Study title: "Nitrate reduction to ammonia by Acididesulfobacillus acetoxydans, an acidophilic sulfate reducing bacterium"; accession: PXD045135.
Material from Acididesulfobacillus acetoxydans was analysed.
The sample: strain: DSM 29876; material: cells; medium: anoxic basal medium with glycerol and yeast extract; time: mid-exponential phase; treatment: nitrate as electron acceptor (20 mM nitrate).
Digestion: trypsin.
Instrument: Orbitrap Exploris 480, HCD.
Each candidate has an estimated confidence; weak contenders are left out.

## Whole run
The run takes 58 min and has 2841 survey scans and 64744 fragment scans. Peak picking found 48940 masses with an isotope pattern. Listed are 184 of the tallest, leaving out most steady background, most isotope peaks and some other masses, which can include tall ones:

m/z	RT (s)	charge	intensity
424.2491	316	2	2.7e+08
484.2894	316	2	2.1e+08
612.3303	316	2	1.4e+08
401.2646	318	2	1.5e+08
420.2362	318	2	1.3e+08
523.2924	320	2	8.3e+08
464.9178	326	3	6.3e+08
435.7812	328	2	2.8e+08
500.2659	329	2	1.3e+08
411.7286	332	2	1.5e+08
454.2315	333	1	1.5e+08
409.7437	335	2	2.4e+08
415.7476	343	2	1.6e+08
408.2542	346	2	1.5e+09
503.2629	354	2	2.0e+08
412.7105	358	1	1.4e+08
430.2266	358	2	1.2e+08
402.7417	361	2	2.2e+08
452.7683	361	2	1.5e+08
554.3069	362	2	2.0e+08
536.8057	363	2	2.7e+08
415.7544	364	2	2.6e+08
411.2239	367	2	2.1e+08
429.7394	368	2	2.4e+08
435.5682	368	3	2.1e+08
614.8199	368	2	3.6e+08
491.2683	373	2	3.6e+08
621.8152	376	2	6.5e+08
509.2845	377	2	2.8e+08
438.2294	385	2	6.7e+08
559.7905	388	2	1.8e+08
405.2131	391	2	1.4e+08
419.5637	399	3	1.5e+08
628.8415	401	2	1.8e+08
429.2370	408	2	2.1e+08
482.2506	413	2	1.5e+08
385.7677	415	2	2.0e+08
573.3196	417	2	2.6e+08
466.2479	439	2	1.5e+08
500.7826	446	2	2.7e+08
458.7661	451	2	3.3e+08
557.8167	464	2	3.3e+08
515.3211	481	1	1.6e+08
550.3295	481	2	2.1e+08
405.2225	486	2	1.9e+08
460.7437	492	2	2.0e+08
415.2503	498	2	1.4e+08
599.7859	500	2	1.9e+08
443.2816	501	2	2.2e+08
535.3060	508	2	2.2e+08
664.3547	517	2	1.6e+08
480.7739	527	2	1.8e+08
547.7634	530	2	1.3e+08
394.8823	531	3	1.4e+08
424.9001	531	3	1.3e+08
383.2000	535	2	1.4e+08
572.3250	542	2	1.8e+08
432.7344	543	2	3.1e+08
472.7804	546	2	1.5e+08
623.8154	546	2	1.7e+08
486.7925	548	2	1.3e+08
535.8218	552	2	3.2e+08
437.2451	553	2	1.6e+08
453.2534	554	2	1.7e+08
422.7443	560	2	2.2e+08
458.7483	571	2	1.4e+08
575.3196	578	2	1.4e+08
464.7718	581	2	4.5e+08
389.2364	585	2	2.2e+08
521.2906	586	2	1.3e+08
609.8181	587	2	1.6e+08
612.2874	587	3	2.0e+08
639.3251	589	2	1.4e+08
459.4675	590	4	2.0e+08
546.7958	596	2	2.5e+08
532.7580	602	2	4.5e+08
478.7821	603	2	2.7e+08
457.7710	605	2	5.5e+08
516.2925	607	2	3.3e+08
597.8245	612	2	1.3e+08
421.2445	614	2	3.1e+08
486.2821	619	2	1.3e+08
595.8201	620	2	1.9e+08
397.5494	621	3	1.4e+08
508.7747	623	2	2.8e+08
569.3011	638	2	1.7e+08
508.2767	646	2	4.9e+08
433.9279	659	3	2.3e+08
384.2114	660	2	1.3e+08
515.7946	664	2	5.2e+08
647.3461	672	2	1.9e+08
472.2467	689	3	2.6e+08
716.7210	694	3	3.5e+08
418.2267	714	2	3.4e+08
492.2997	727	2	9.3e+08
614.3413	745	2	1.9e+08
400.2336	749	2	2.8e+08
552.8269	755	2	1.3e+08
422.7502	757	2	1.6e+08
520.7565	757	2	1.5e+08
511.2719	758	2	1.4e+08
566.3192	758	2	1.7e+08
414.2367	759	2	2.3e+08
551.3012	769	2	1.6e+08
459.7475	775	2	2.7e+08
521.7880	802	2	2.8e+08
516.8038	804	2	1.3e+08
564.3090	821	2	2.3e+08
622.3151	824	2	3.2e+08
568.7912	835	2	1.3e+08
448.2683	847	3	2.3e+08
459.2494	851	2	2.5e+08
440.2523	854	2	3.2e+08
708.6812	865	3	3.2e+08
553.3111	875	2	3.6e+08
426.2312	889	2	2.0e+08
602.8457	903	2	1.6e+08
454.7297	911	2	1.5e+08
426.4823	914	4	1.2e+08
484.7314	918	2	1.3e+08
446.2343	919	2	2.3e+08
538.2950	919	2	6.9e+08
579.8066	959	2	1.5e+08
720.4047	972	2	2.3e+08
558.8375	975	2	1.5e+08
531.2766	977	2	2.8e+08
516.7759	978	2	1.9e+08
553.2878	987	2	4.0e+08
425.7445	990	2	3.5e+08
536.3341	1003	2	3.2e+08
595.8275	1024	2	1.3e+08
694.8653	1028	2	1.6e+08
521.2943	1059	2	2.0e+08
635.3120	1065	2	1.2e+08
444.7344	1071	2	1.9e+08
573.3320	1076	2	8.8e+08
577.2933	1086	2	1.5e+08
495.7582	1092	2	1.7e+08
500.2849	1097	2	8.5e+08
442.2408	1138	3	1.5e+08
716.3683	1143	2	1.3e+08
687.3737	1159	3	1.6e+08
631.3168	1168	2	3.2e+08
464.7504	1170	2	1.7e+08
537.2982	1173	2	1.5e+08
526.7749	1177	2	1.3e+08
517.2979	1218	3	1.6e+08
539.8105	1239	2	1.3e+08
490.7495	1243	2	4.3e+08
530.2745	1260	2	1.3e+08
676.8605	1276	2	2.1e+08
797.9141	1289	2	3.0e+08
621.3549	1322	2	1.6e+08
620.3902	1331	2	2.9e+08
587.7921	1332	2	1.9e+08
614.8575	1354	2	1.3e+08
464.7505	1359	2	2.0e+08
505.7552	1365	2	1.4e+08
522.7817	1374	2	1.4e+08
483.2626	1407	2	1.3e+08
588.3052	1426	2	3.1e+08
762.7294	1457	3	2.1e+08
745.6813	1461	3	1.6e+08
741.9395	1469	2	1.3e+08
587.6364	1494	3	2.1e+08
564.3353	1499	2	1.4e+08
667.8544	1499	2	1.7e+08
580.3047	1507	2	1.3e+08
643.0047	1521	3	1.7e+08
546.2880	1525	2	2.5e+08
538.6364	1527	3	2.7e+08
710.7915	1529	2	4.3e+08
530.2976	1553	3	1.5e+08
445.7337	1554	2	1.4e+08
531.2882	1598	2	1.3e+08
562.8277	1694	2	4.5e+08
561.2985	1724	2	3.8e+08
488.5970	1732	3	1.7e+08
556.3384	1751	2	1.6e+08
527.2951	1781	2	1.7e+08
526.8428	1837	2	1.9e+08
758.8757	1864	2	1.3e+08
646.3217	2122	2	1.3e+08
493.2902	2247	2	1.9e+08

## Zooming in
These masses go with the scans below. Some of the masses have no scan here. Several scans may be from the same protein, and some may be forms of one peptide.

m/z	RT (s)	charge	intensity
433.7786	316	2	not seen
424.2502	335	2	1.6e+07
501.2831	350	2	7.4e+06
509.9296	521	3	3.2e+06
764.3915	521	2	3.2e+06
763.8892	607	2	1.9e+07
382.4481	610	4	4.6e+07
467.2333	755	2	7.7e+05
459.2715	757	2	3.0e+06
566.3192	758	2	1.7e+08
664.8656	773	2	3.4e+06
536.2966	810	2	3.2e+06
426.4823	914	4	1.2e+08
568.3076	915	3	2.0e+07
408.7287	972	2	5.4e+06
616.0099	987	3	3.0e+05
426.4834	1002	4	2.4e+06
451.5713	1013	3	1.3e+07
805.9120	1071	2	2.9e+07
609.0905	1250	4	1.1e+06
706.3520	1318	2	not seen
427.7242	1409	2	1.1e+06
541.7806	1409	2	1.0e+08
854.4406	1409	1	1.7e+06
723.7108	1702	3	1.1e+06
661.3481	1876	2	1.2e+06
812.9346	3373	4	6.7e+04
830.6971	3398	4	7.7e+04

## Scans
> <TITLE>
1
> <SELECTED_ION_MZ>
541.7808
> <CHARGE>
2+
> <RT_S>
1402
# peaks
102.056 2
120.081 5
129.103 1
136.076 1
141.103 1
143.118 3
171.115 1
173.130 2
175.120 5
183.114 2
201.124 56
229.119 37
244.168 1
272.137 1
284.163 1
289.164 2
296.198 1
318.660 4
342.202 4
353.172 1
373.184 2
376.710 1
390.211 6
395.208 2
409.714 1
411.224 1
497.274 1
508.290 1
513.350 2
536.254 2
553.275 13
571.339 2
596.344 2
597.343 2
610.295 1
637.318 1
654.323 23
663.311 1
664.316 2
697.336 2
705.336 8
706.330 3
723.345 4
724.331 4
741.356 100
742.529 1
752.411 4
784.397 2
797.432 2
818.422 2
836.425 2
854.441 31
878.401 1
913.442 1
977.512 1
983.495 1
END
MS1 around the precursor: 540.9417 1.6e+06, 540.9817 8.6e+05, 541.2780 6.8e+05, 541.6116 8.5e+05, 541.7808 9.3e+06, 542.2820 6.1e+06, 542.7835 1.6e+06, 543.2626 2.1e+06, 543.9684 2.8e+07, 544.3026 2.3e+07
Matches:
1. DLISTYTNR - 0.99
Protein: Malate dehydrogenase (Oxaloacetate-decarboxylating) (DEACI_2825, A0A8S0XCG2)
What each peak is:
136.076,immonium Y
175.120,y1
201.124,a2
229.119,b2
272.137,y2-NH3
289.164,y2
318.660,y5-H2O++
342.202,b3
373.184,y3-NH3
390.211,y3
411.224,b4-H2O
536.254,y4-NH3
553.275,y4
654.323,y5
723.345,y6-H2O
724.331,y6-NH3
741.356,y6
836.425,y7-H2O
854.441,y7
Probably co-isolated: KGDPVVFSQDEFPR (3+), giving b5 497.274, b6 596.344, y5 663.311, y7 878.401

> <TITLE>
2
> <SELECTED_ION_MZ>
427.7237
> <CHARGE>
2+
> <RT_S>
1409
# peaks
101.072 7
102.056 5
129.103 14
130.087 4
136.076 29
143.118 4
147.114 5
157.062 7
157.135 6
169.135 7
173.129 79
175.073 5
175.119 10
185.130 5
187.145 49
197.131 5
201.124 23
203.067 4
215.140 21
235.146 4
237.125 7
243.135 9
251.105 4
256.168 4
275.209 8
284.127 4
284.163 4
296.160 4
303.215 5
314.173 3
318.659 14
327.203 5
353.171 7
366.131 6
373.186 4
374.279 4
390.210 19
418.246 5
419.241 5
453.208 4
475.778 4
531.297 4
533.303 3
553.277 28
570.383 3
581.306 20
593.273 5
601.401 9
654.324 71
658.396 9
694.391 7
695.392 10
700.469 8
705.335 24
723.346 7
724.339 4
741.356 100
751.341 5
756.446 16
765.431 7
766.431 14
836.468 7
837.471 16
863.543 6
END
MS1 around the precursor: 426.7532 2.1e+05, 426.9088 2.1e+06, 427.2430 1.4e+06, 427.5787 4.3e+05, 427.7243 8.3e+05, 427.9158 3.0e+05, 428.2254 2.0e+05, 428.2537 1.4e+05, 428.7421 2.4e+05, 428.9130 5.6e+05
Relative to scan 1, this peptide measures about 228.11 Da lighter. The two peak together, so the shorter may have broken off the longer in the ion source. The peaks in common include that scan's y1, y3, y4, y5 and y6.
Matches:
1. ISTYTNR - 0.99
Protein: Malate dehydrogenase (Oxaloacetate-decarboxylating) (DEACI_2825, A0A8S0XCG2)
What each peak is:
136.076,immonium Y
173.129,a2
175.119,y1
201.124,b2
284.163,b3-H2O
318.659,y5-H2O++
373.186,y3-NH3
390.210,y3
553.277,y4
654.324,y5
723.346,y6-H2O
741.356,y6

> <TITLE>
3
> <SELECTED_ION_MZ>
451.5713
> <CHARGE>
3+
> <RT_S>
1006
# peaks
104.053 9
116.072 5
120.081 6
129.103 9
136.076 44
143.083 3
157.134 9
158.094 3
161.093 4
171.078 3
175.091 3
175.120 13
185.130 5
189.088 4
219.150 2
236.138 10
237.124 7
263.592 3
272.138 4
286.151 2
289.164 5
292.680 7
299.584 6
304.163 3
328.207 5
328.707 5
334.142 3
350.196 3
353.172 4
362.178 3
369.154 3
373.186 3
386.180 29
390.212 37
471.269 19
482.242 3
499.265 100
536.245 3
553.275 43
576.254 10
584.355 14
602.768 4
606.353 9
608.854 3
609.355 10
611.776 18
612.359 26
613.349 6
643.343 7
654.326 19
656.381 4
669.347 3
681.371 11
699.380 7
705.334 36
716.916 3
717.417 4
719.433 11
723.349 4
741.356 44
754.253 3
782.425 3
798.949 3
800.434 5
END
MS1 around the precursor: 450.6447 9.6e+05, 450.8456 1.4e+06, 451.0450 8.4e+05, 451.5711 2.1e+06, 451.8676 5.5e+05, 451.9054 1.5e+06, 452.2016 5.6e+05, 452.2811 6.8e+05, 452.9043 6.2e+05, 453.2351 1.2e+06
Relative to scan 1, this peptide measures about 270.15 Da heavier. Recurring here: scan 1's y1, y2, y3, y4, y5 and y6. Moved by the same mass: that scan's b2 to 499.265 (b4 here).
Matches:
1. NRDLISTYTNR - 0.99
Protein: Malate dehydrogenase (Oxaloacetate-decarboxylating) (DEACI_2825, A0A8S0XCG2)
What each peak is:
136.076,immonium Y
158.094,y1-NH3
161.093,int(ST-CO)
171.078,int(ST-H2O)
175.120,y1
189.088,int(ST)
272.138,y2-NH3
289.164,y2
350.196,b6++
362.178,y6-H2O++
369.154,b3-NH3
373.186,y3-NH3
386.180,b3
390.212,y3
471.269,a4
499.265,b4
536.245,y4-NH3
553.275,y4
654.326,y5
681.371,b6-H2O
699.380,b6
723.349,y6-H2O
741.356,y6
782.425,b7-H2O
800.434,b7

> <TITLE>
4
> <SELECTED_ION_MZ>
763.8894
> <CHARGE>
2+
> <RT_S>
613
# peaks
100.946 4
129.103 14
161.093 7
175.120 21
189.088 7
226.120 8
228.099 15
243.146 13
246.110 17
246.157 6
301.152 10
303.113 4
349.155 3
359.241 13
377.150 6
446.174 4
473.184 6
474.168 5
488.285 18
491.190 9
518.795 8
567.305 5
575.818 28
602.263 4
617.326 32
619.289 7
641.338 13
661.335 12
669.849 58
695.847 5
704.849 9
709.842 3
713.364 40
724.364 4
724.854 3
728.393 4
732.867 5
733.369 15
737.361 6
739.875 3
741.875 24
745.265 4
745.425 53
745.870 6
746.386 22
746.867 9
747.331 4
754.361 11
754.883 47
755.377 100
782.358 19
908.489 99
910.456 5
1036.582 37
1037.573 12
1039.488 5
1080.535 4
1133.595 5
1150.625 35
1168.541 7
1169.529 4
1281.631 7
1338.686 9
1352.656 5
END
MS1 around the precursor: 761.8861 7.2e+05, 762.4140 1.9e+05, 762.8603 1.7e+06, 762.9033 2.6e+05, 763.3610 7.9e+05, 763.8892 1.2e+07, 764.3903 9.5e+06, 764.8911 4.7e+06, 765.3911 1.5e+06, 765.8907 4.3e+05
Matches:
1. TSGMNKYKEEIAR - 0.99
Protein: Malate dehydrogenase (Oxaloacetate-decarboxylating) (DEACI_2825, A0A8S0XCG2)
What each peak is:
161.093,a2
175.120,y1
189.088,b2
228.099,b3-H2O
243.146,int(NK)
246.110,b3
246.157,y2
303.113,int(GMN)
349.155,a4
359.241,y3
377.150,b4
473.184,b5-H2O
474.168,b5-NH3
488.285,y4
491.190,b5
518.795,y8++
567.305,y9-NH3++
575.818,y9++
602.263,b6-NH3
617.326,y5
619.289,b6
641.338,y10++
661.335,y11-NH3++
669.849,y11++
704.849,y12-NH3++
713.364,y12++
728.393,y6-NH3
745.425,y6
754.361,a7
754.883,parent-H2O++
755.377,parent-NH3++
782.358,b7
908.489,y7
910.456,b8
1036.582,y8
1039.488,b9
1133.595,y9-NH3
1150.625,y9
1168.541,b10
1281.631,b11
1338.686,y11
1352.656,b12

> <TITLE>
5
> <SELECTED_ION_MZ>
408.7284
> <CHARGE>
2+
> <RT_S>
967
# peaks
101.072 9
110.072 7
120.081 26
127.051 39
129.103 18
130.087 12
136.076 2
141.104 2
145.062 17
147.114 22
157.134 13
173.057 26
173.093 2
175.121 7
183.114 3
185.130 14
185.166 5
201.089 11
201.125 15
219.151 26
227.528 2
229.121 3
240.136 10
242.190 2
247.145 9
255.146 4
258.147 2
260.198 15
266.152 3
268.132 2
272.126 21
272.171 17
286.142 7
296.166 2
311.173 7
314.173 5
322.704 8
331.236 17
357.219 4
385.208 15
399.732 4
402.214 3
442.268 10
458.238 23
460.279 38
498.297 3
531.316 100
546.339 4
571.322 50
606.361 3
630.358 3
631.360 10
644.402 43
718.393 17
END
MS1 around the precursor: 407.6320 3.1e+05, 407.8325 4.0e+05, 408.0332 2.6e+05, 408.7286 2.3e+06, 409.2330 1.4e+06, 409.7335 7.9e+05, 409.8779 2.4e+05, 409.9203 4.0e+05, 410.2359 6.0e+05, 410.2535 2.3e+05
Matches:
1. GDLAEALK - 0.99
Protein: Malate dehydrogenase (Oxaloacetate-decarboxylating) (DEACI_2825, A0A8S0XCG2)
What each peak is:
129.103,y1-H2O
130.087,y1-NH3
145.062,a2
147.114,y1
157.134,int(LA-CO)
173.057,b2
173.093,int(AE-CO)
185.130,int(LA)
201.089,int(AE)
201.125,int(DL-CO)
229.121,int(DL)
258.147,a3
260.198,y2
268.132,b3-H2O
272.126,int(AEA)
286.142,b3
314.173,int(LAE)
322.704,y6++
331.236,y3
385.208,int(LAEA)
442.268,y4-H2O
460.279,y4
531.316,y5
644.402,y6

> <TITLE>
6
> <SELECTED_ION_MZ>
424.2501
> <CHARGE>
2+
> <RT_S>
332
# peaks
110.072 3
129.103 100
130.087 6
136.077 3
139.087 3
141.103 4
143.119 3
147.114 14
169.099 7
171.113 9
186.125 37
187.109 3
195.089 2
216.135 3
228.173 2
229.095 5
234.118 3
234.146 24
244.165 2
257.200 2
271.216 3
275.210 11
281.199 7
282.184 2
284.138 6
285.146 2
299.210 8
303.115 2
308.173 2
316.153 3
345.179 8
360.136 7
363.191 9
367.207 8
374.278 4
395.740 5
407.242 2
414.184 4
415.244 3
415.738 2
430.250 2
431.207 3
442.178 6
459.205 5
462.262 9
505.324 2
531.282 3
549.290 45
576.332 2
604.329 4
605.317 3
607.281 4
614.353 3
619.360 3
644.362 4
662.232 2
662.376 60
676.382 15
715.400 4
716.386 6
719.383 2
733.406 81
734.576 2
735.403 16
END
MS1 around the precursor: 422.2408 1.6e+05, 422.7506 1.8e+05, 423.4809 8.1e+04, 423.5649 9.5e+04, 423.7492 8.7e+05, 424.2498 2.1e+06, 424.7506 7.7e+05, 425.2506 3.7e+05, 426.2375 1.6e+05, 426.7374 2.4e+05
Matches:
1. GKISVESK - 0.99
Protein: Malate dehydrogenase (Oxaloacetate-decarboxylating) (DEACI_2825, A0A8S0XCG2)
What each peak is:
129.103,y1-H2O
130.087,y1-NH3
147.114,y1
169.099,b2-NH3
186.125,b2
187.109,int(SV)
216.135,y2-H2O
234.146,y2
271.216,a3
281.199,b3-H2O
282.184,b3-NH3
299.210,b3
316.153,int(SVE)
345.179,y3-H2O
363.191,y3
395.740,y7++
415.244,parent-H2O++
415.738,parent-NH3++
462.262,y4
531.282,y5-H2O
549.290,y5
614.353,b6
644.362,y6-H2O
662.376,y6
Probably co-isolated: IGGNMVKK (2+), giving b2 171.113, y2 275.210, y3 374.278, y5 619.360, y6 676.382, y7 733.406

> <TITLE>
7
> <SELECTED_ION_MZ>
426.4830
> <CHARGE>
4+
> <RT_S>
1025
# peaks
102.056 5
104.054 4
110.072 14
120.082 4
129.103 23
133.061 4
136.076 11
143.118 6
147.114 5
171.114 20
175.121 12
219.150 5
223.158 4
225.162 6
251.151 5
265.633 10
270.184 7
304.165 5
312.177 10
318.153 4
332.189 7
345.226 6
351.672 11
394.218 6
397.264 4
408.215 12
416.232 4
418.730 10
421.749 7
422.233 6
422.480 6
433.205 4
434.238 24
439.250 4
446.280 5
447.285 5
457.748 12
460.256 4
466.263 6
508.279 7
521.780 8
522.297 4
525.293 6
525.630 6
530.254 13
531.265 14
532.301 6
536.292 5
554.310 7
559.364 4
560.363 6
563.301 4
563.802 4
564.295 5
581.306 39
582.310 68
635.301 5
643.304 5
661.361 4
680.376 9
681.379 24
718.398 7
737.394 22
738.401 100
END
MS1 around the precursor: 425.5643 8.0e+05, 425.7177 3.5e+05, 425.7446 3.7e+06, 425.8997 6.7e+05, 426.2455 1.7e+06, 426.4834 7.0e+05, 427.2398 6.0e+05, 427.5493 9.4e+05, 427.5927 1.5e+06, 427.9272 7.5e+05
Matches:
1. (ac)-SLREDALKLHADHR - 0.60
2. MRREEIVQTYHLK - 0.10
Protein: Malate dehydrogenase (Oxaloacetate-decarboxylating) (DEACI_2825, A0A8S0XCG2), if the peptide is right
What each peak is under the best match:
102.056,a1
110.072,immonium H
175.121,y1
312.177,y2
318.153,y5++
394.218,y13++++
522.297,y9-NH3++
525.293,y13+++
525.630,y13+++ iso1
635.301,y5
643.304,b5
Probably co-isolated: IGVFTSAR (2+), giving b2 171.114, y4 434.238, y5 581.306, y6 680.376, y7 737.394

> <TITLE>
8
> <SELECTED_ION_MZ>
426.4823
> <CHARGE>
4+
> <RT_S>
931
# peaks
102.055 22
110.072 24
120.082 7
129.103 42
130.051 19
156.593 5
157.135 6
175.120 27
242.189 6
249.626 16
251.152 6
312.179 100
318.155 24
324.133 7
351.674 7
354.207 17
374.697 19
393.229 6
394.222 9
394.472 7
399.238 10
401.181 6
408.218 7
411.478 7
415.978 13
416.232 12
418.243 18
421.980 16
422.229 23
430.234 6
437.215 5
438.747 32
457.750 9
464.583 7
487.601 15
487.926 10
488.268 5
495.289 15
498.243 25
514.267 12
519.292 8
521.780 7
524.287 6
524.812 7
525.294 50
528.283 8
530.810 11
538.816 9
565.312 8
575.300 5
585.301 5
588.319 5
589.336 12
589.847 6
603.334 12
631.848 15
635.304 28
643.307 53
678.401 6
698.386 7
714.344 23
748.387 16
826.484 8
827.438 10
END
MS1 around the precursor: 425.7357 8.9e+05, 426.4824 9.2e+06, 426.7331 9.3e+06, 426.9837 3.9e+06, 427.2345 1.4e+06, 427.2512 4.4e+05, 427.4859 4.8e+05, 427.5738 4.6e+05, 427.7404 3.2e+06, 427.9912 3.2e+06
Matches:
1. (ac)-SLREDALKLHADHR - 0.99
Protein: Malate dehydrogenase (Oxaloacetate-decarboxylating) (DEACI_2825, A0A8S0XCG2)
What each peak is:
102.055,a1
110.072,immonium H
130.051,b1
156.593,y2++
175.120,y1
242.189,int(LK)
249.626,y4++
251.152,int(LH)
312.179,y2
318.155,y5++
324.133,int(HAD)
354.207,y9+++
374.697,y6++
394.222,y13++++
394.472,y13++++ iso1
399.238,b3
401.181,int(RED)
421.980,parent-H2O++++
422.229,parent-NH3++++
430.234,y7-NH3++
437.215,int(LHAD)
438.747,y7++
464.583,b12+++
487.601,y12+++
495.289,y8++
498.243,y4
514.267,int(LRED)
525.294,y13+++
528.283,b4
530.810,y9++
588.319,y10++
603.334,b10++
635.304,y5
643.307,b5
714.344,b6
748.387,y6
827.438,b7

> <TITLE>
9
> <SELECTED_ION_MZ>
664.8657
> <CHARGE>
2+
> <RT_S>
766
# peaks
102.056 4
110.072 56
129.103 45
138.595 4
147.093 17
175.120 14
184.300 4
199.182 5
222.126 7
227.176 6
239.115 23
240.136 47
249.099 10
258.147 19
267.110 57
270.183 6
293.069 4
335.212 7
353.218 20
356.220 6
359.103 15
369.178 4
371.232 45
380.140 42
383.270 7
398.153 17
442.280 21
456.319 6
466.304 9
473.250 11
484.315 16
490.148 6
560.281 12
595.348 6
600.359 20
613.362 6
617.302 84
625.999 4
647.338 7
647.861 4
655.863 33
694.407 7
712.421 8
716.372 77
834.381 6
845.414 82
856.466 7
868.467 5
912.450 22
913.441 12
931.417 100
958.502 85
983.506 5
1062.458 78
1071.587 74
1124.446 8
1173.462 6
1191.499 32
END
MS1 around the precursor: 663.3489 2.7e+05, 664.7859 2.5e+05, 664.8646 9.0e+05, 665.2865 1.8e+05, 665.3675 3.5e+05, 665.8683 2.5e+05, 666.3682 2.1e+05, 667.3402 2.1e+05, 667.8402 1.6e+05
Matches:
1. EKLLEVGSPNSR - 0.99
Protein: Glycosyl transferase, family 1 (DEACI_0194, A0A8S0W1M8)
What each peak is:
102.056,a1
175.120,y1
199.182,int(LL-CO)
227.176,int(LL)
240.136,b2-H2O
258.147,b2
353.218,b3-H2O
356.220,int(LLE)
371.232,b3
456.319,a4
466.304,b4-H2O
473.250,y4
484.315,b4
560.281,y5
595.348,b5-H2O
613.362,b5
617.302,y6
655.863,parent-H2O++
712.421,b6
716.372,y7
845.414,y8
958.502,y9
1071.587,y10

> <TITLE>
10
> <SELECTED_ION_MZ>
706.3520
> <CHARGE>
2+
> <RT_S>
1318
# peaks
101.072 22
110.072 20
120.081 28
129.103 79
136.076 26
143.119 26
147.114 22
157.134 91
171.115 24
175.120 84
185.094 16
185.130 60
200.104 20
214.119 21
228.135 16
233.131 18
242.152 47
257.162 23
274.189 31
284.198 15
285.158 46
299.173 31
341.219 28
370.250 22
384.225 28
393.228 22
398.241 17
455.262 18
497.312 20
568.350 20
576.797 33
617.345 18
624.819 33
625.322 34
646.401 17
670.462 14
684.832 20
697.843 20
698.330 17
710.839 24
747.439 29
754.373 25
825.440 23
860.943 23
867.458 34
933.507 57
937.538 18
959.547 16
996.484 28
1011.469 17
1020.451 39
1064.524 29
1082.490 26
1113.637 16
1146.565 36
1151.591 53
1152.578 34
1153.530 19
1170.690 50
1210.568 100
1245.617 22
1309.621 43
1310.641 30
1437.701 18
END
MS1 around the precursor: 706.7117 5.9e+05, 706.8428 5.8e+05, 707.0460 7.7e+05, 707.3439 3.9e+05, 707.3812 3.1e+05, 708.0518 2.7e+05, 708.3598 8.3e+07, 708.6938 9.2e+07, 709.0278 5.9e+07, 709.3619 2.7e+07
Matches:
1. YPSMGETSATVLR - 0.98
Protein: Glycosyl transferase, family 1 (DEACI_0194, A0A8S0W1M8)
What each peak is:
136.076,immonium Y
175.120,y1
233.131,a2
370.250,y3-NH3
624.819,y12++
625.322,y12++ iso1
697.843,parent-NH3++
747.439,y7
933.507,y9
1151.591,y11
Probably co-isolated: LAGGVAVIQVGAATETEM(ox)KEK (3+), giving y1 147.114, b2 185.130, b3 242.152, b4 299.173, b5 398.241, b7 568.350, y8 1011.469, y11 1210.568, y13 1437.701

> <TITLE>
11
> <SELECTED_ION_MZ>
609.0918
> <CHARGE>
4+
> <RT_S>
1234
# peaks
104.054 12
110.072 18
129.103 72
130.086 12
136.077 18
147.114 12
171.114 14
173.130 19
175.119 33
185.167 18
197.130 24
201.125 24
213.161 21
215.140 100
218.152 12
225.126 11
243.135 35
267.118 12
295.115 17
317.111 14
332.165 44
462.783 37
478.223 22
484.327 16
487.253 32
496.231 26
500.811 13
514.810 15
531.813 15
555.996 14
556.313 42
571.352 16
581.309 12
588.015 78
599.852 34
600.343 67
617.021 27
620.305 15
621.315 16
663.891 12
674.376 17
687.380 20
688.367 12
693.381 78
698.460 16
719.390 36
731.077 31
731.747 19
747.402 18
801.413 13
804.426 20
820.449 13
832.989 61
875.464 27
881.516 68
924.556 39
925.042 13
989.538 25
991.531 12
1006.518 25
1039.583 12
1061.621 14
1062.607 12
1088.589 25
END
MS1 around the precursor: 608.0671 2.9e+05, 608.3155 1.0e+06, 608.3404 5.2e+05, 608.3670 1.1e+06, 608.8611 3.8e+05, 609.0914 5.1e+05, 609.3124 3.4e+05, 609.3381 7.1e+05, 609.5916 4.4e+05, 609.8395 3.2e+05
Matches:
1. EILGGDSPPLQHKHPETLPLVR - 0.99
Protein: Glycosyl transferase, family 1 (DEACI_0194, A0A8S0W1M8)
What each peak is:
110.072,immonium H
171.114,int(LG)
175.119,y1
185.167,int(LV-CO)
213.161,int(LV)
215.140,a2
225.126,b2-H2O
243.135,b2
317.111,int(GGDS)
462.783,y8++
484.327,y4
588.015,y15+++
617.021,y16+++
663.891,y11++
674.376,y18+++
693.381,y19+++
698.460,y6
731.077,y20+++
832.989,y14++
881.516,y15++
924.556,y8
925.042,y16++
1061.621,y9

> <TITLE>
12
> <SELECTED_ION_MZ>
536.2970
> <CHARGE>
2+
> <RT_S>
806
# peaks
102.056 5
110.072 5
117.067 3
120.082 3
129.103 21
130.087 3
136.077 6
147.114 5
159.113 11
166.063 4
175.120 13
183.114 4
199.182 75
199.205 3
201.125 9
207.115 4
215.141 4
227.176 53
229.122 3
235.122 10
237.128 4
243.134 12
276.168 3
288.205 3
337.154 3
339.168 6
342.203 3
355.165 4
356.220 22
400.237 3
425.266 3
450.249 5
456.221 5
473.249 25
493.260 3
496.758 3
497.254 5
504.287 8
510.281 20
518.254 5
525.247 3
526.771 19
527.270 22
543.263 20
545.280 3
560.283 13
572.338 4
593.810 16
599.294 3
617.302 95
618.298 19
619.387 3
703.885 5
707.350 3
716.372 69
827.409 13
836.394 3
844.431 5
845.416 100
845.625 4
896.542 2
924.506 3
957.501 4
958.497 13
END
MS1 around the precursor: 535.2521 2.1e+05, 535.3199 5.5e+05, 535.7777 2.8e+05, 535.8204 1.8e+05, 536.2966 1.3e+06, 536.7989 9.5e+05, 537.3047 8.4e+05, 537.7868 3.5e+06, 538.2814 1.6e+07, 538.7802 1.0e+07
Against scan 9, the neutral mass is about 257.14 Da lighter. Shared peaks include that scan's y1, y4, y5, y6, y7, y8 and y9. Moved by the same mass: that scan's b4 to 227.176 (b2 here), b5 to 356.220 (b3 here).
Matches:
1. LLEVGSPNSR - 0.99
Protein: Glycosyl transferase, family 1 (DEACI_0194, A0A8S0W1M8)
What each peak is:
102.056,immonium E
175.120,y1
199.182,a2
215.141,int(LE-CO)
227.176,b2
243.134,int(LE)
342.203,int(LEV)
356.220,b3
456.221,y4-NH3
473.249,y4
560.283,y5
599.294,y6-H2O
617.302,y6
716.372,y7
827.409,y8-H2O
845.416,y8
958.497,y9

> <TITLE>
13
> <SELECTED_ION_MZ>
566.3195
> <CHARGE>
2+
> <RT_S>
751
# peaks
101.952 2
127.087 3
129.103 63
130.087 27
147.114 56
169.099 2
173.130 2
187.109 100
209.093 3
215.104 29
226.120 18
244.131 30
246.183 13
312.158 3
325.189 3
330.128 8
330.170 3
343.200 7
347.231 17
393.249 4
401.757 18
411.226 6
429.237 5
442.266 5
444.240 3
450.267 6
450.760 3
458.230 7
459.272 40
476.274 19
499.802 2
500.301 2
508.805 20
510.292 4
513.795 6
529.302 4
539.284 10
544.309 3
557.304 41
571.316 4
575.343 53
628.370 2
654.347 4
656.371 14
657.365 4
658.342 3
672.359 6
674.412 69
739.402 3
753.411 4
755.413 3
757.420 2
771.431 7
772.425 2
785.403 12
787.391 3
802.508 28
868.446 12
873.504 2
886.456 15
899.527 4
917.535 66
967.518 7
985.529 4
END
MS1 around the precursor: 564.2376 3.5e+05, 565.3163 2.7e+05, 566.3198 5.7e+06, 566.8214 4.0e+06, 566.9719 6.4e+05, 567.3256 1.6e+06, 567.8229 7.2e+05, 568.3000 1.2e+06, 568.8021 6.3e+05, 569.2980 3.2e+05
Matches:
1. DVDKVVETVK - 0.99
Protein: Malate dehydrogenase (Oxaloacetate-decarboxylating) (DEACI_2825, A0A8S0XCG2)
What each peak is:
129.103,y1-H2O
130.087,y1-NH3
147.114,y1
187.109,a2
215.104,b2
244.131,int(DK)
246.183,y2
312.158,int(VET-H2O)
330.128,b3
330.170,int(VET)
343.200,int(VDK)
347.231,y3
401.757,y7++
429.237,int(VVET)
442.266,int(VDKV)
450.267,y8-H2O++
450.760,y8-NH3++
458.230,b4
459.272,y8++
476.274,y4
499.802,y9-H2O++
500.301,y9-H2O++ iso1
508.805,y9++
539.284,b5-H2O
575.343,y5
628.370,a6
656.371,b6
674.412,y6
785.403,b7
802.508,y7
868.446,b8-H2O
886.456,b8
899.527,y8-H2O
917.535,y8
967.518,b9-H2O
985.529,b9

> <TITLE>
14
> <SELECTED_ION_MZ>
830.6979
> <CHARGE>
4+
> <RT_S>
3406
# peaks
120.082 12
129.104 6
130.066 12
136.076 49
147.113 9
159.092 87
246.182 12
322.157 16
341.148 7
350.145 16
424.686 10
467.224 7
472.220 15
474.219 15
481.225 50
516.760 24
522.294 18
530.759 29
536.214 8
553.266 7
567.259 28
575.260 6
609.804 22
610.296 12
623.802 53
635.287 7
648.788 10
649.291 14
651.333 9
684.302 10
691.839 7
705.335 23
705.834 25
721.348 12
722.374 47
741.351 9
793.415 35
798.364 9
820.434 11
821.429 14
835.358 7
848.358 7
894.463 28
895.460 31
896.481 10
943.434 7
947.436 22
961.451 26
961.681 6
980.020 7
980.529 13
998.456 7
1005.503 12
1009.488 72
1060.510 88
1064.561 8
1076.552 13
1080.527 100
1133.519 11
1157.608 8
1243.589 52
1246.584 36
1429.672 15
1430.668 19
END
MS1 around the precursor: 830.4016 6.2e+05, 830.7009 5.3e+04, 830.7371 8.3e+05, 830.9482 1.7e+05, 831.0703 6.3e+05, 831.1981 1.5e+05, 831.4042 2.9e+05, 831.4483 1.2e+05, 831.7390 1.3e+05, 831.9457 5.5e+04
Matches:
1. EMVKGDLAEALKGADIFIGVSVANAVTQDMVK - 0.90
Protein: Malate dehydrogenase (Oxaloacetate-decarboxylating) (DEACI_2825, A0A8S0XCG2)
What each peak is:
120.082,immonium F
129.104,y1-H2O
147.113,y1
246.182,y2
721.348,y6
820.434,y7
821.429,b16++
896.481,y17++
980.020,b19++
980.529,y19-H2O++
1005.503,y9
1064.561,b21-NH3++
1076.552,y10
1157.608,b11
Probably co-isolated: IPENPHDSAVWYADTAAEFEVK (3+), giving y4 522.294, y5 651.333, y6 722.374, y7 793.415, y8 894.463, y9 1009.488, b10 1060.510, y10 1080.527, y11 1243.589, b11 1246.584, y12 1429.672

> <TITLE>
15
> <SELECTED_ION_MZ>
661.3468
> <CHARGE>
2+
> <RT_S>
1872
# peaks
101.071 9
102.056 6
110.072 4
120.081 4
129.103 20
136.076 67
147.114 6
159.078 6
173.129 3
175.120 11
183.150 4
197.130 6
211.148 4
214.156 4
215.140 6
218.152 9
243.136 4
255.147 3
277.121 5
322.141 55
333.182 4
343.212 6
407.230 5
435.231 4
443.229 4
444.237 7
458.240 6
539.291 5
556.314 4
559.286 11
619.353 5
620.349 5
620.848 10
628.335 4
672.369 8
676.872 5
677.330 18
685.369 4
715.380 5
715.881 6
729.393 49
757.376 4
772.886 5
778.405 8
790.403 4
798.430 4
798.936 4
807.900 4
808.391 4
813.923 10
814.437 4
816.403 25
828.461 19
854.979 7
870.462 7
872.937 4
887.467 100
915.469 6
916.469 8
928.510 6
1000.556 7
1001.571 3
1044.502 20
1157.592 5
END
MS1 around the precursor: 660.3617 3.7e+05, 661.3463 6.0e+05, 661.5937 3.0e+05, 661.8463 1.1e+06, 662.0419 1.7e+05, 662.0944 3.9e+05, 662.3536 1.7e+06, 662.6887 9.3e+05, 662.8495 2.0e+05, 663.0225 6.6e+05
Matches:
1. TGYIPLPEFER - 0.99
Protein: Glycosyl transferase, family 1 (DEACI_0194, A0A8S0W1M8)
What each peak is:
102.056,immonium E
120.081,immonium F
136.076,immonium Y
159.078,b2
175.120,y1
183.150,int(IP-CO)
211.148,int(IP)
277.121,int(EF)
322.141,b3
407.230,a4
435.231,b4
444.237,y7++
677.330,y5
887.467,y7
1000.556,y8

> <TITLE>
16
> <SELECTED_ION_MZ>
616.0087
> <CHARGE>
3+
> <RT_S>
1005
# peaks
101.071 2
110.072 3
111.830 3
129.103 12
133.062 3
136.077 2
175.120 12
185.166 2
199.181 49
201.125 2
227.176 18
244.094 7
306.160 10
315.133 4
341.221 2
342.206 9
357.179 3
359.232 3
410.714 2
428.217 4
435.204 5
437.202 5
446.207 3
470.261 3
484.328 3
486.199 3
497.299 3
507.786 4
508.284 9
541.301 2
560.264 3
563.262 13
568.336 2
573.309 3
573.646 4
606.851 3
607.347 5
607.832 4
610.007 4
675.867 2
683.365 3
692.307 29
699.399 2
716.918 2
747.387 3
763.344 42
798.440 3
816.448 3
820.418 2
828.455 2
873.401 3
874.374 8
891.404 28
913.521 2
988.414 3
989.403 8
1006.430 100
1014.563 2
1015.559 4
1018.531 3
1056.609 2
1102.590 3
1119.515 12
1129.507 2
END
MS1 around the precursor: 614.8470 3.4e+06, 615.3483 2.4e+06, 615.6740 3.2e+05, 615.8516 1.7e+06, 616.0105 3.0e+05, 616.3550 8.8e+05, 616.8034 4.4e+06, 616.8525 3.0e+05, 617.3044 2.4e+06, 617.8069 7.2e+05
Matches:
1. SLREDALKLHADHRGK - 0.90
Protein: Malate dehydrogenase (Oxaloacetate-decarboxylating) (DEACI_2825, A0A8S0XCG2)
What each peak is:
110.072,immonium H
129.103,y1-H2O
201.125,b2
410.714,y7++
497.299,y4
610.007,parent-H2O+++
683.365,y6
820.418,y7
913.521,b8
Probably co-isolated: LLDQAEQEMR (2+), giving y1 175.120, b2 227.176, y2 306.160, b3 342.206, y3 435.204, b4 470.261, b5 541.301, y4 563.262, y5 692.307, y6 763.344, y7 891.404, y8 1006.430, y9 1119.515

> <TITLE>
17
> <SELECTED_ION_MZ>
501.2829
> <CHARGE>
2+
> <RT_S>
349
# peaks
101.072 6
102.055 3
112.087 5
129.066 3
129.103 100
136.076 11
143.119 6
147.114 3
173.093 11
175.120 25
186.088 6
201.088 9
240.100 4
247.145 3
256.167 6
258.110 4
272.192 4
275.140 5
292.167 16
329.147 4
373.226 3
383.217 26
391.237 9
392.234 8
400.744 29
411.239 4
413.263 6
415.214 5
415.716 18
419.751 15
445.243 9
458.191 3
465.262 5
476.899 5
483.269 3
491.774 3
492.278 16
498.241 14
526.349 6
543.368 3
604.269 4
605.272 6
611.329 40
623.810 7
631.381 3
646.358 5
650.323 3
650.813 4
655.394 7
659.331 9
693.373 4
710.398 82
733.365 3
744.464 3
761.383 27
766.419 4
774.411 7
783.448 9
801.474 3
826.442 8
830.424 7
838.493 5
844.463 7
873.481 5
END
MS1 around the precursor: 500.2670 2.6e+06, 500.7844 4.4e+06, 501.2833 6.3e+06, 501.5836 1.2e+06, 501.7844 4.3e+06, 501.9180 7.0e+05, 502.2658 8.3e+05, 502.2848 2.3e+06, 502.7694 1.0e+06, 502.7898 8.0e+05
Matches:
1. YKVIDHAR - 0.99
Protein: Glycosyl transferase, family 1 (DEACI_0194, A0A8S0W1M8)
What each peak is:
112.087,immonium R-NH3
136.076,immonium Y
175.120,y1
275.140,b2-NH3
292.167,b2
373.226,b3-H2O
383.217,y3
391.237,b3
411.239,y7-NH3++
419.751,y7++
492.278,parent-H2O++
498.241,y4
611.329,y5
693.373,y6-NH3
710.398,y6
838.493,y7

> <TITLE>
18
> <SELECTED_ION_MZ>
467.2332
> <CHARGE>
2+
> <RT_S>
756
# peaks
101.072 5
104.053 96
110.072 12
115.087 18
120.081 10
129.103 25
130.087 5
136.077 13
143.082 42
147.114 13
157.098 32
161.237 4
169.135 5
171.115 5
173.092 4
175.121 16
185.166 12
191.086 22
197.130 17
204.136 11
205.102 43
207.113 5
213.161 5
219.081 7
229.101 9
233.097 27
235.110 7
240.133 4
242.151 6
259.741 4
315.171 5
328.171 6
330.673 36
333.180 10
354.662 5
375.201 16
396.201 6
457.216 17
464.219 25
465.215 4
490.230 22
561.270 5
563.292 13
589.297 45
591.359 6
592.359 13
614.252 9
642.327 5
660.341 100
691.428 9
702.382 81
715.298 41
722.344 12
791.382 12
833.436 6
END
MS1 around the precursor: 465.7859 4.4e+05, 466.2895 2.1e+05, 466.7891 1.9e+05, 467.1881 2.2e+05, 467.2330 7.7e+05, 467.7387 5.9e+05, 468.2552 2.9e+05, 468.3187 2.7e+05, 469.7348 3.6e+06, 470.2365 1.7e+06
Matches:
1. AAMPVMEGK - 0.99
Protein: Malate dehydrogenase (Oxaloacetate-decarboxylating) (DEACI_2825, A0A8S0XCG2)
What each peak is:
104.053,immonium M
115.087,a2
129.103,y1-H2O
130.087,y1-NH3
143.082,b2
147.114,y1
169.135,int(PV-CO)
197.130,int(PV)
204.136,y2
229.101,int(MP)
315.171,y3-H2O
328.171,int(MPV)
330.673,y6++
333.180,y3
396.201,y7++
457.216,int(PVME)
464.219,y4
563.292,y5
642.327,y6-H2O
660.341,y6
791.382,y7

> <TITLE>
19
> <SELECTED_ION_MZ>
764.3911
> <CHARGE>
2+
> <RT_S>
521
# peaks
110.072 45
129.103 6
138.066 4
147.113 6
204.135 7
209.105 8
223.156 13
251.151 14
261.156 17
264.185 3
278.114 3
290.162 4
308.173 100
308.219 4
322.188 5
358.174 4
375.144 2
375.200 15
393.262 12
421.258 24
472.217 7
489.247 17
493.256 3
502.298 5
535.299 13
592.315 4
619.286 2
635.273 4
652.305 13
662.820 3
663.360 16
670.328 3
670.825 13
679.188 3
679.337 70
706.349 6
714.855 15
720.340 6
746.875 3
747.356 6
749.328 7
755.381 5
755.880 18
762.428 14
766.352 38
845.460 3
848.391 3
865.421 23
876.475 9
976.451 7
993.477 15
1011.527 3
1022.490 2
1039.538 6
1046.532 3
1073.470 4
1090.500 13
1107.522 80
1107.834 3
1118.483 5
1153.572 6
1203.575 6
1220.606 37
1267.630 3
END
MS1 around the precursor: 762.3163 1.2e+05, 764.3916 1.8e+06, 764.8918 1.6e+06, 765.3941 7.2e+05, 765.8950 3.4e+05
Matches:
1. VAHINQVNYNNGGK - 0.99
Protein: Glycosyl transferase, family 1 (DEACI_0194, A0A8S0W1M8)
What each peak is:
110.072,immonium H
129.103,y1-H2O
147.113,y1
204.135,y2
209.105,int(AH)
223.156,int(HI-CO)
251.151,int(HI)
261.156,y3
278.114,int(NY)
290.162,b3-H2O
308.173,b3
322.188,int(AHI)
358.174,y4-NH3
375.200,y4
393.262,a4
421.258,b4
472.217,y5-NH3
489.247,y5
493.256,int(HINQ)
535.299,b5
652.305,y6
662.820,b12++
663.360,b6
670.825,y12-NH3++
679.337,y12++
706.349,y13-NH3++
714.855,y13++
749.328,y7-NH3
755.381,parent-H2O++
755.880,parent-NH3++
762.428,b7
766.352,y7
848.391,y8-NH3
865.421,y8
876.475,b8
976.451,y9-NH3
993.477,y9
1039.538,b9
1090.500,y10-NH3
1107.522,y10
1153.572,b10
1203.575,y11-NH3
1220.606,y11
1267.630,b11

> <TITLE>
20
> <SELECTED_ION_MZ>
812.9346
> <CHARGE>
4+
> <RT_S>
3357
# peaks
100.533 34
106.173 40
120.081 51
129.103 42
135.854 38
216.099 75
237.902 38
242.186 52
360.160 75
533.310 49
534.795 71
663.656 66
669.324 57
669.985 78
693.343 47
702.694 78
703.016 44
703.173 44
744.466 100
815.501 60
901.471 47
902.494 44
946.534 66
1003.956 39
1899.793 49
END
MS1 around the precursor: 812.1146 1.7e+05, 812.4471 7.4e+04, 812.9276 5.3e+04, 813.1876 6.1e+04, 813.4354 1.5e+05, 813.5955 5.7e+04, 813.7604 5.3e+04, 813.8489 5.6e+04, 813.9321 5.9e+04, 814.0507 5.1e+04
Matches:
1. LKAEMDIPVFHDDQHGTAVVVMAGLINSLK - 0.60
Protein: Malate dehydrogenase (Oxaloacetate-decarboxylating) (DEACI_2825, A0A8S0XCG2), if the peptide is right
What each peak is:
120.081,immonium F
129.103,y1-H2O
242.186,b2
360.160,int(MDI)
669.324,b18+++
744.466,y7
815.501,y8
946.534,y9

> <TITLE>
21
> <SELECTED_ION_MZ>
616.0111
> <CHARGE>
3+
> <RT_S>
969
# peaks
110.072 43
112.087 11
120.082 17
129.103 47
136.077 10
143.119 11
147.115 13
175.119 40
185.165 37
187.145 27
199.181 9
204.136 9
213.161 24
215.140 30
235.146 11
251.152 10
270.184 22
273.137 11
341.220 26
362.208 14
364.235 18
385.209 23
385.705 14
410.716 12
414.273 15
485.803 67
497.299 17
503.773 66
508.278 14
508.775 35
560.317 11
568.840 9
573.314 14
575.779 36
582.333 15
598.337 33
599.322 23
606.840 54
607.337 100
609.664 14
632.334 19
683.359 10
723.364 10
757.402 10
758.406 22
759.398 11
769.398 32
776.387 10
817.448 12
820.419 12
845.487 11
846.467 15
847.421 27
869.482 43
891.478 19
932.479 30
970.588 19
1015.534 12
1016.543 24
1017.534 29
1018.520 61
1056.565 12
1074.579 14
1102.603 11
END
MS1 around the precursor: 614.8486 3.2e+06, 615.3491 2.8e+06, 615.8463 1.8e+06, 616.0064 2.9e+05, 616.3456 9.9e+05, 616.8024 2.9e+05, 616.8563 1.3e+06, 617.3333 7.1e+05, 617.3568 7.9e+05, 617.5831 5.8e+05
Same precursor as scan 16. Shared peaks include that scan's y4, y6, y7 and y7++.
Matches:
1. SLREDALKLHADHRGK - 0.90
Protein: Malate dehydrogenase (Oxaloacetate-decarboxylating) (DEACI_2825, A0A8S0XCG2)
What each peak is:
110.072,immonium H
112.087,immonium R-NH3
129.103,y1-H2O
147.115,y1
204.136,y2
410.716,y7++
497.299,y4
582.333,b10++
683.359,y6
820.419,y7
Probably co-isolated: IVGIAQTEAEAK (2+), giving b2 213.161, b3 270.184, y7 776.387, y8 847.421, y10 1017.534

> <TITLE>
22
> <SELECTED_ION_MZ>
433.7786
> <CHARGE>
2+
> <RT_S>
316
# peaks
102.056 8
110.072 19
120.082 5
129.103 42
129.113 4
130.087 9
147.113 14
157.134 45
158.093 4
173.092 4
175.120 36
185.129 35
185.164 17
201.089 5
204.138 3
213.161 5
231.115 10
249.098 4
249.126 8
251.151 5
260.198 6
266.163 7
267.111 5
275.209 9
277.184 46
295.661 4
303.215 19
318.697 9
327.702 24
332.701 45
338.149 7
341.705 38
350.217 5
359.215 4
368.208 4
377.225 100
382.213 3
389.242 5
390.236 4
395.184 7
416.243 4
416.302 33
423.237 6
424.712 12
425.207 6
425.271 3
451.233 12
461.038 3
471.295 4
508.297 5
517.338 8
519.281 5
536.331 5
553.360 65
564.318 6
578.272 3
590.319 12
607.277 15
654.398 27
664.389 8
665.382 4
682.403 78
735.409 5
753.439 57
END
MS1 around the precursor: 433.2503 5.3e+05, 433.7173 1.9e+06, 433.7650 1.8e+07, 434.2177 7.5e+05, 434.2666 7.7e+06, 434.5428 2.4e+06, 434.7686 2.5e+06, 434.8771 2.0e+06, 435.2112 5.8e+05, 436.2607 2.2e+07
Matches:
1. LVHKELK - 0.95
Protein: Malate dehydrogenase (Oxaloacetate-decarboxylating) (DEACI_2825, A0A8S0XCG2)
What each peak is:
102.056,immonium E
110.072,immonium H
129.103,y1-H2O
130.087,y1-NH3
147.113,y1
185.164,a2
213.161,b2
260.198,y2
318.697,y5-H2O++
327.702,y5++
350.217,b3
389.242,y3
517.338,y4
654.398,y5

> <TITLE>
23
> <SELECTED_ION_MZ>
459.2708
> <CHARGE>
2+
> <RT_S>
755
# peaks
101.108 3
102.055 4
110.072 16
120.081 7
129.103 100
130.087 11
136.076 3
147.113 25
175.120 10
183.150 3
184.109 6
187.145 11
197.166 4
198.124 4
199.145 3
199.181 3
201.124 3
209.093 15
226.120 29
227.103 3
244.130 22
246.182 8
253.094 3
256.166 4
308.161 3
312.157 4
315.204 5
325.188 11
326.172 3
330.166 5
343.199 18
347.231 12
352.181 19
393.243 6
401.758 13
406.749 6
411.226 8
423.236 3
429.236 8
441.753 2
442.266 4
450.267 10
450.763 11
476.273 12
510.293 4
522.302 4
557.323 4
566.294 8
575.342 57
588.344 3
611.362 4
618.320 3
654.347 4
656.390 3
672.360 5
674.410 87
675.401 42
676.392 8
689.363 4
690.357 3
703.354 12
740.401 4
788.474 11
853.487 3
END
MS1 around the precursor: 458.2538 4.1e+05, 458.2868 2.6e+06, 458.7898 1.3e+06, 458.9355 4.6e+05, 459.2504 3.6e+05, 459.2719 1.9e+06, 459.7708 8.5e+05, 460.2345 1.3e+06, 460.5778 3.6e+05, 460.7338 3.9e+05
Against scan 13, this peptide measures about 214.10 Da lighter. The two peak together, so the shorter may have broken off the longer in the ion source. Recurring here: that scan's y1, y2, y3, y4, y5, y6 and y7++. Shifted by that mass: that scan's b4 to 244.130 (b2 here), b6 to 442.266 (b4 here), b8 to 672.360 (b6 here).
Matches:
1. DKVVETVK - 0.99
Protein: Malate dehydrogenase (Oxaloacetate-decarboxylating) (DEACI_2825, A0A8S0XCG2)
What each peak is:
101.108,immonium K
102.055,immonium E
129.103,y1-H2O
130.087,y1-NH3
147.113,y1
199.145,int(VV)
201.124,int(TV)
226.120,b2-H2O
227.103,b2-NH3
244.130,b2
246.182,y2
312.157,int(VET-H2O)
315.204,a3
325.188,b3-H2O
326.172,b3-NH3
330.166,int(VET)
343.199,b3
347.231,y3
393.243,y7-NH3++
401.758,y7++
429.236,int(VVET)
442.266,b4
450.267,parent-H2O++
476.273,y4
575.342,y5
654.347,b6-H2O
672.360,b6
674.410,y6

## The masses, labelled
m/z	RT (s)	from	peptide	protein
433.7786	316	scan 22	LVHKELK	Malate dehydrogenase (Oxaloacetate-decarboxylating) (A0A8S0XCG2)
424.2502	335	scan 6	GKISVESK	Malate dehydrogenase (Oxaloacetate-decarboxylating) (A0A8S0XCG2)
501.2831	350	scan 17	YKVIDHAR	Glycosyl transferase, family 1 (A0A8S0W1M8)
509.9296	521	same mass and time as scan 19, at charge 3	VAHINQVNYNNGGK	Glycosyl transferase, family 1 (A0A8S0W1M8)
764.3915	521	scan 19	VAHINQVNYNNGGK	Glycosyl transferase, family 1 (A0A8S0W1M8)
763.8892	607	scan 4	TSGMNKYKEEIAR	Malate dehydrogenase (Oxaloacetate-decarboxylating) (A0A8S0XCG2)
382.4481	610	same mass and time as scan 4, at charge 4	TSGMNKYKEEIAR	Malate dehydrogenase (Oxaloacetate-decarboxylating) (A0A8S0XCG2)
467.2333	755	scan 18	AAMPVMEGK	Malate dehydrogenase (Oxaloacetate-decarboxylating) (A0A8S0XCG2)
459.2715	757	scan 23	DKVVETVK	Malate dehydrogenase (Oxaloacetate-decarboxylating) (A0A8S0XCG2)
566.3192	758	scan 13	DVDKVVETVK	Malate dehydrogenase (Oxaloacetate-decarboxylating) (A0A8S0XCG2)
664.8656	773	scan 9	EKLLEVGSPNSR	Glycosyl transferase, family 1 (A0A8S0W1M8)
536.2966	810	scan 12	LLEVGSPNSR	Glycosyl transferase, family 1 (A0A8S0W1M8)
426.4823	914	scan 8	(ac)-SLREDALKLHADHR	Malate dehydrogenase (Oxaloacetate-decarboxylating) (A0A8S0XCG2)
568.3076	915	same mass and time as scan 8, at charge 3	(ac)-SLREDALKLHADHR	Malate dehydrogenase (Oxaloacetate-decarboxylating) (A0A8S0XCG2)
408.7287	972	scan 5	GDLAEALK	Malate dehydrogenase (Oxaloacetate-decarboxylating) (A0A8S0XCG2)
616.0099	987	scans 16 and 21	SLREDALKLHADHRGK	Malate dehydrogenase (Oxaloacetate-decarboxylating) (A0A8S0XCG2)
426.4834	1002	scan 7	(ac)-SLREDALKLHADHR (uncertain)	Malate dehydrogenase (Oxaloacetate-decarboxylating) (A0A8S0XCG2), if the peptide is right
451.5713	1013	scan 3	NRDLISTYTNR	Malate dehydrogenase (Oxaloacetate-decarboxylating) (A0A8S0XCG2)
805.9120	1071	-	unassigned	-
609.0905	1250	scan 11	EILGGDSPPLQHKHPETLPLVR	Glycosyl transferase, family 1 (A0A8S0W1M8)
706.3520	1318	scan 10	YPSMGETSATVLR	Glycosyl transferase, family 1 (A0A8S0W1M8)
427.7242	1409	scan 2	ISTYTNR	Malate dehydrogenase (Oxaloacetate-decarboxylating) (A0A8S0XCG2)
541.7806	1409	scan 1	DLISTYTNR	Malate dehydrogenase (Oxaloacetate-decarboxylating) (A0A8S0XCG2)
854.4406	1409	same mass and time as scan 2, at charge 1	ISTYTNR	Malate dehydrogenase (Oxaloacetate-decarboxylating) (A0A8S0XCG2)
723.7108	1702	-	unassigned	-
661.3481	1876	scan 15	TGYIPLPEFER	Glycosyl transferase, family 1 (A0A8S0W1M8)
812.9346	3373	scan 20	LKAEMDIPVFHDDQHGTAVVVMAGLINSLK (uncertain)	Malate dehydrogenase (Oxaloacetate-decarboxylating) (A0A8S0XCG2), if the peptide is right
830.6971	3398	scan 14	EMVKGDLAEALKGADIFIGVSVANAVTQDMVK	Malate dehydrogenase (Oxaloacetate-decarboxylating) (A0A8S0XCG2)

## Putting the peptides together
- Scans 1, 2, 3, 4, 5, 6, 8, 13, 14, 16, 18, 21, 22 and 23: 13 peptides of Malate dehydrogenase (Oxaloacetate-decarboxylating) (DEACI_2825, A0A8S0XCG2). These scans cover residues 2-23, 50-60, 83-91, 112-121, 177-183, 225-237 and 242-273 of its 409 residues. Scans 7 and 20 may belong here too.
- Scans 9, 10, 11, 12, 15, 17 and 19: 7 peptides of Glycosyl transferase, family 1 (DEACI_0194, A0A8S0W1M8). These scans cover residues 50-57, 139-160, 178-203, 277-287 and 300-312 of its 436 residues.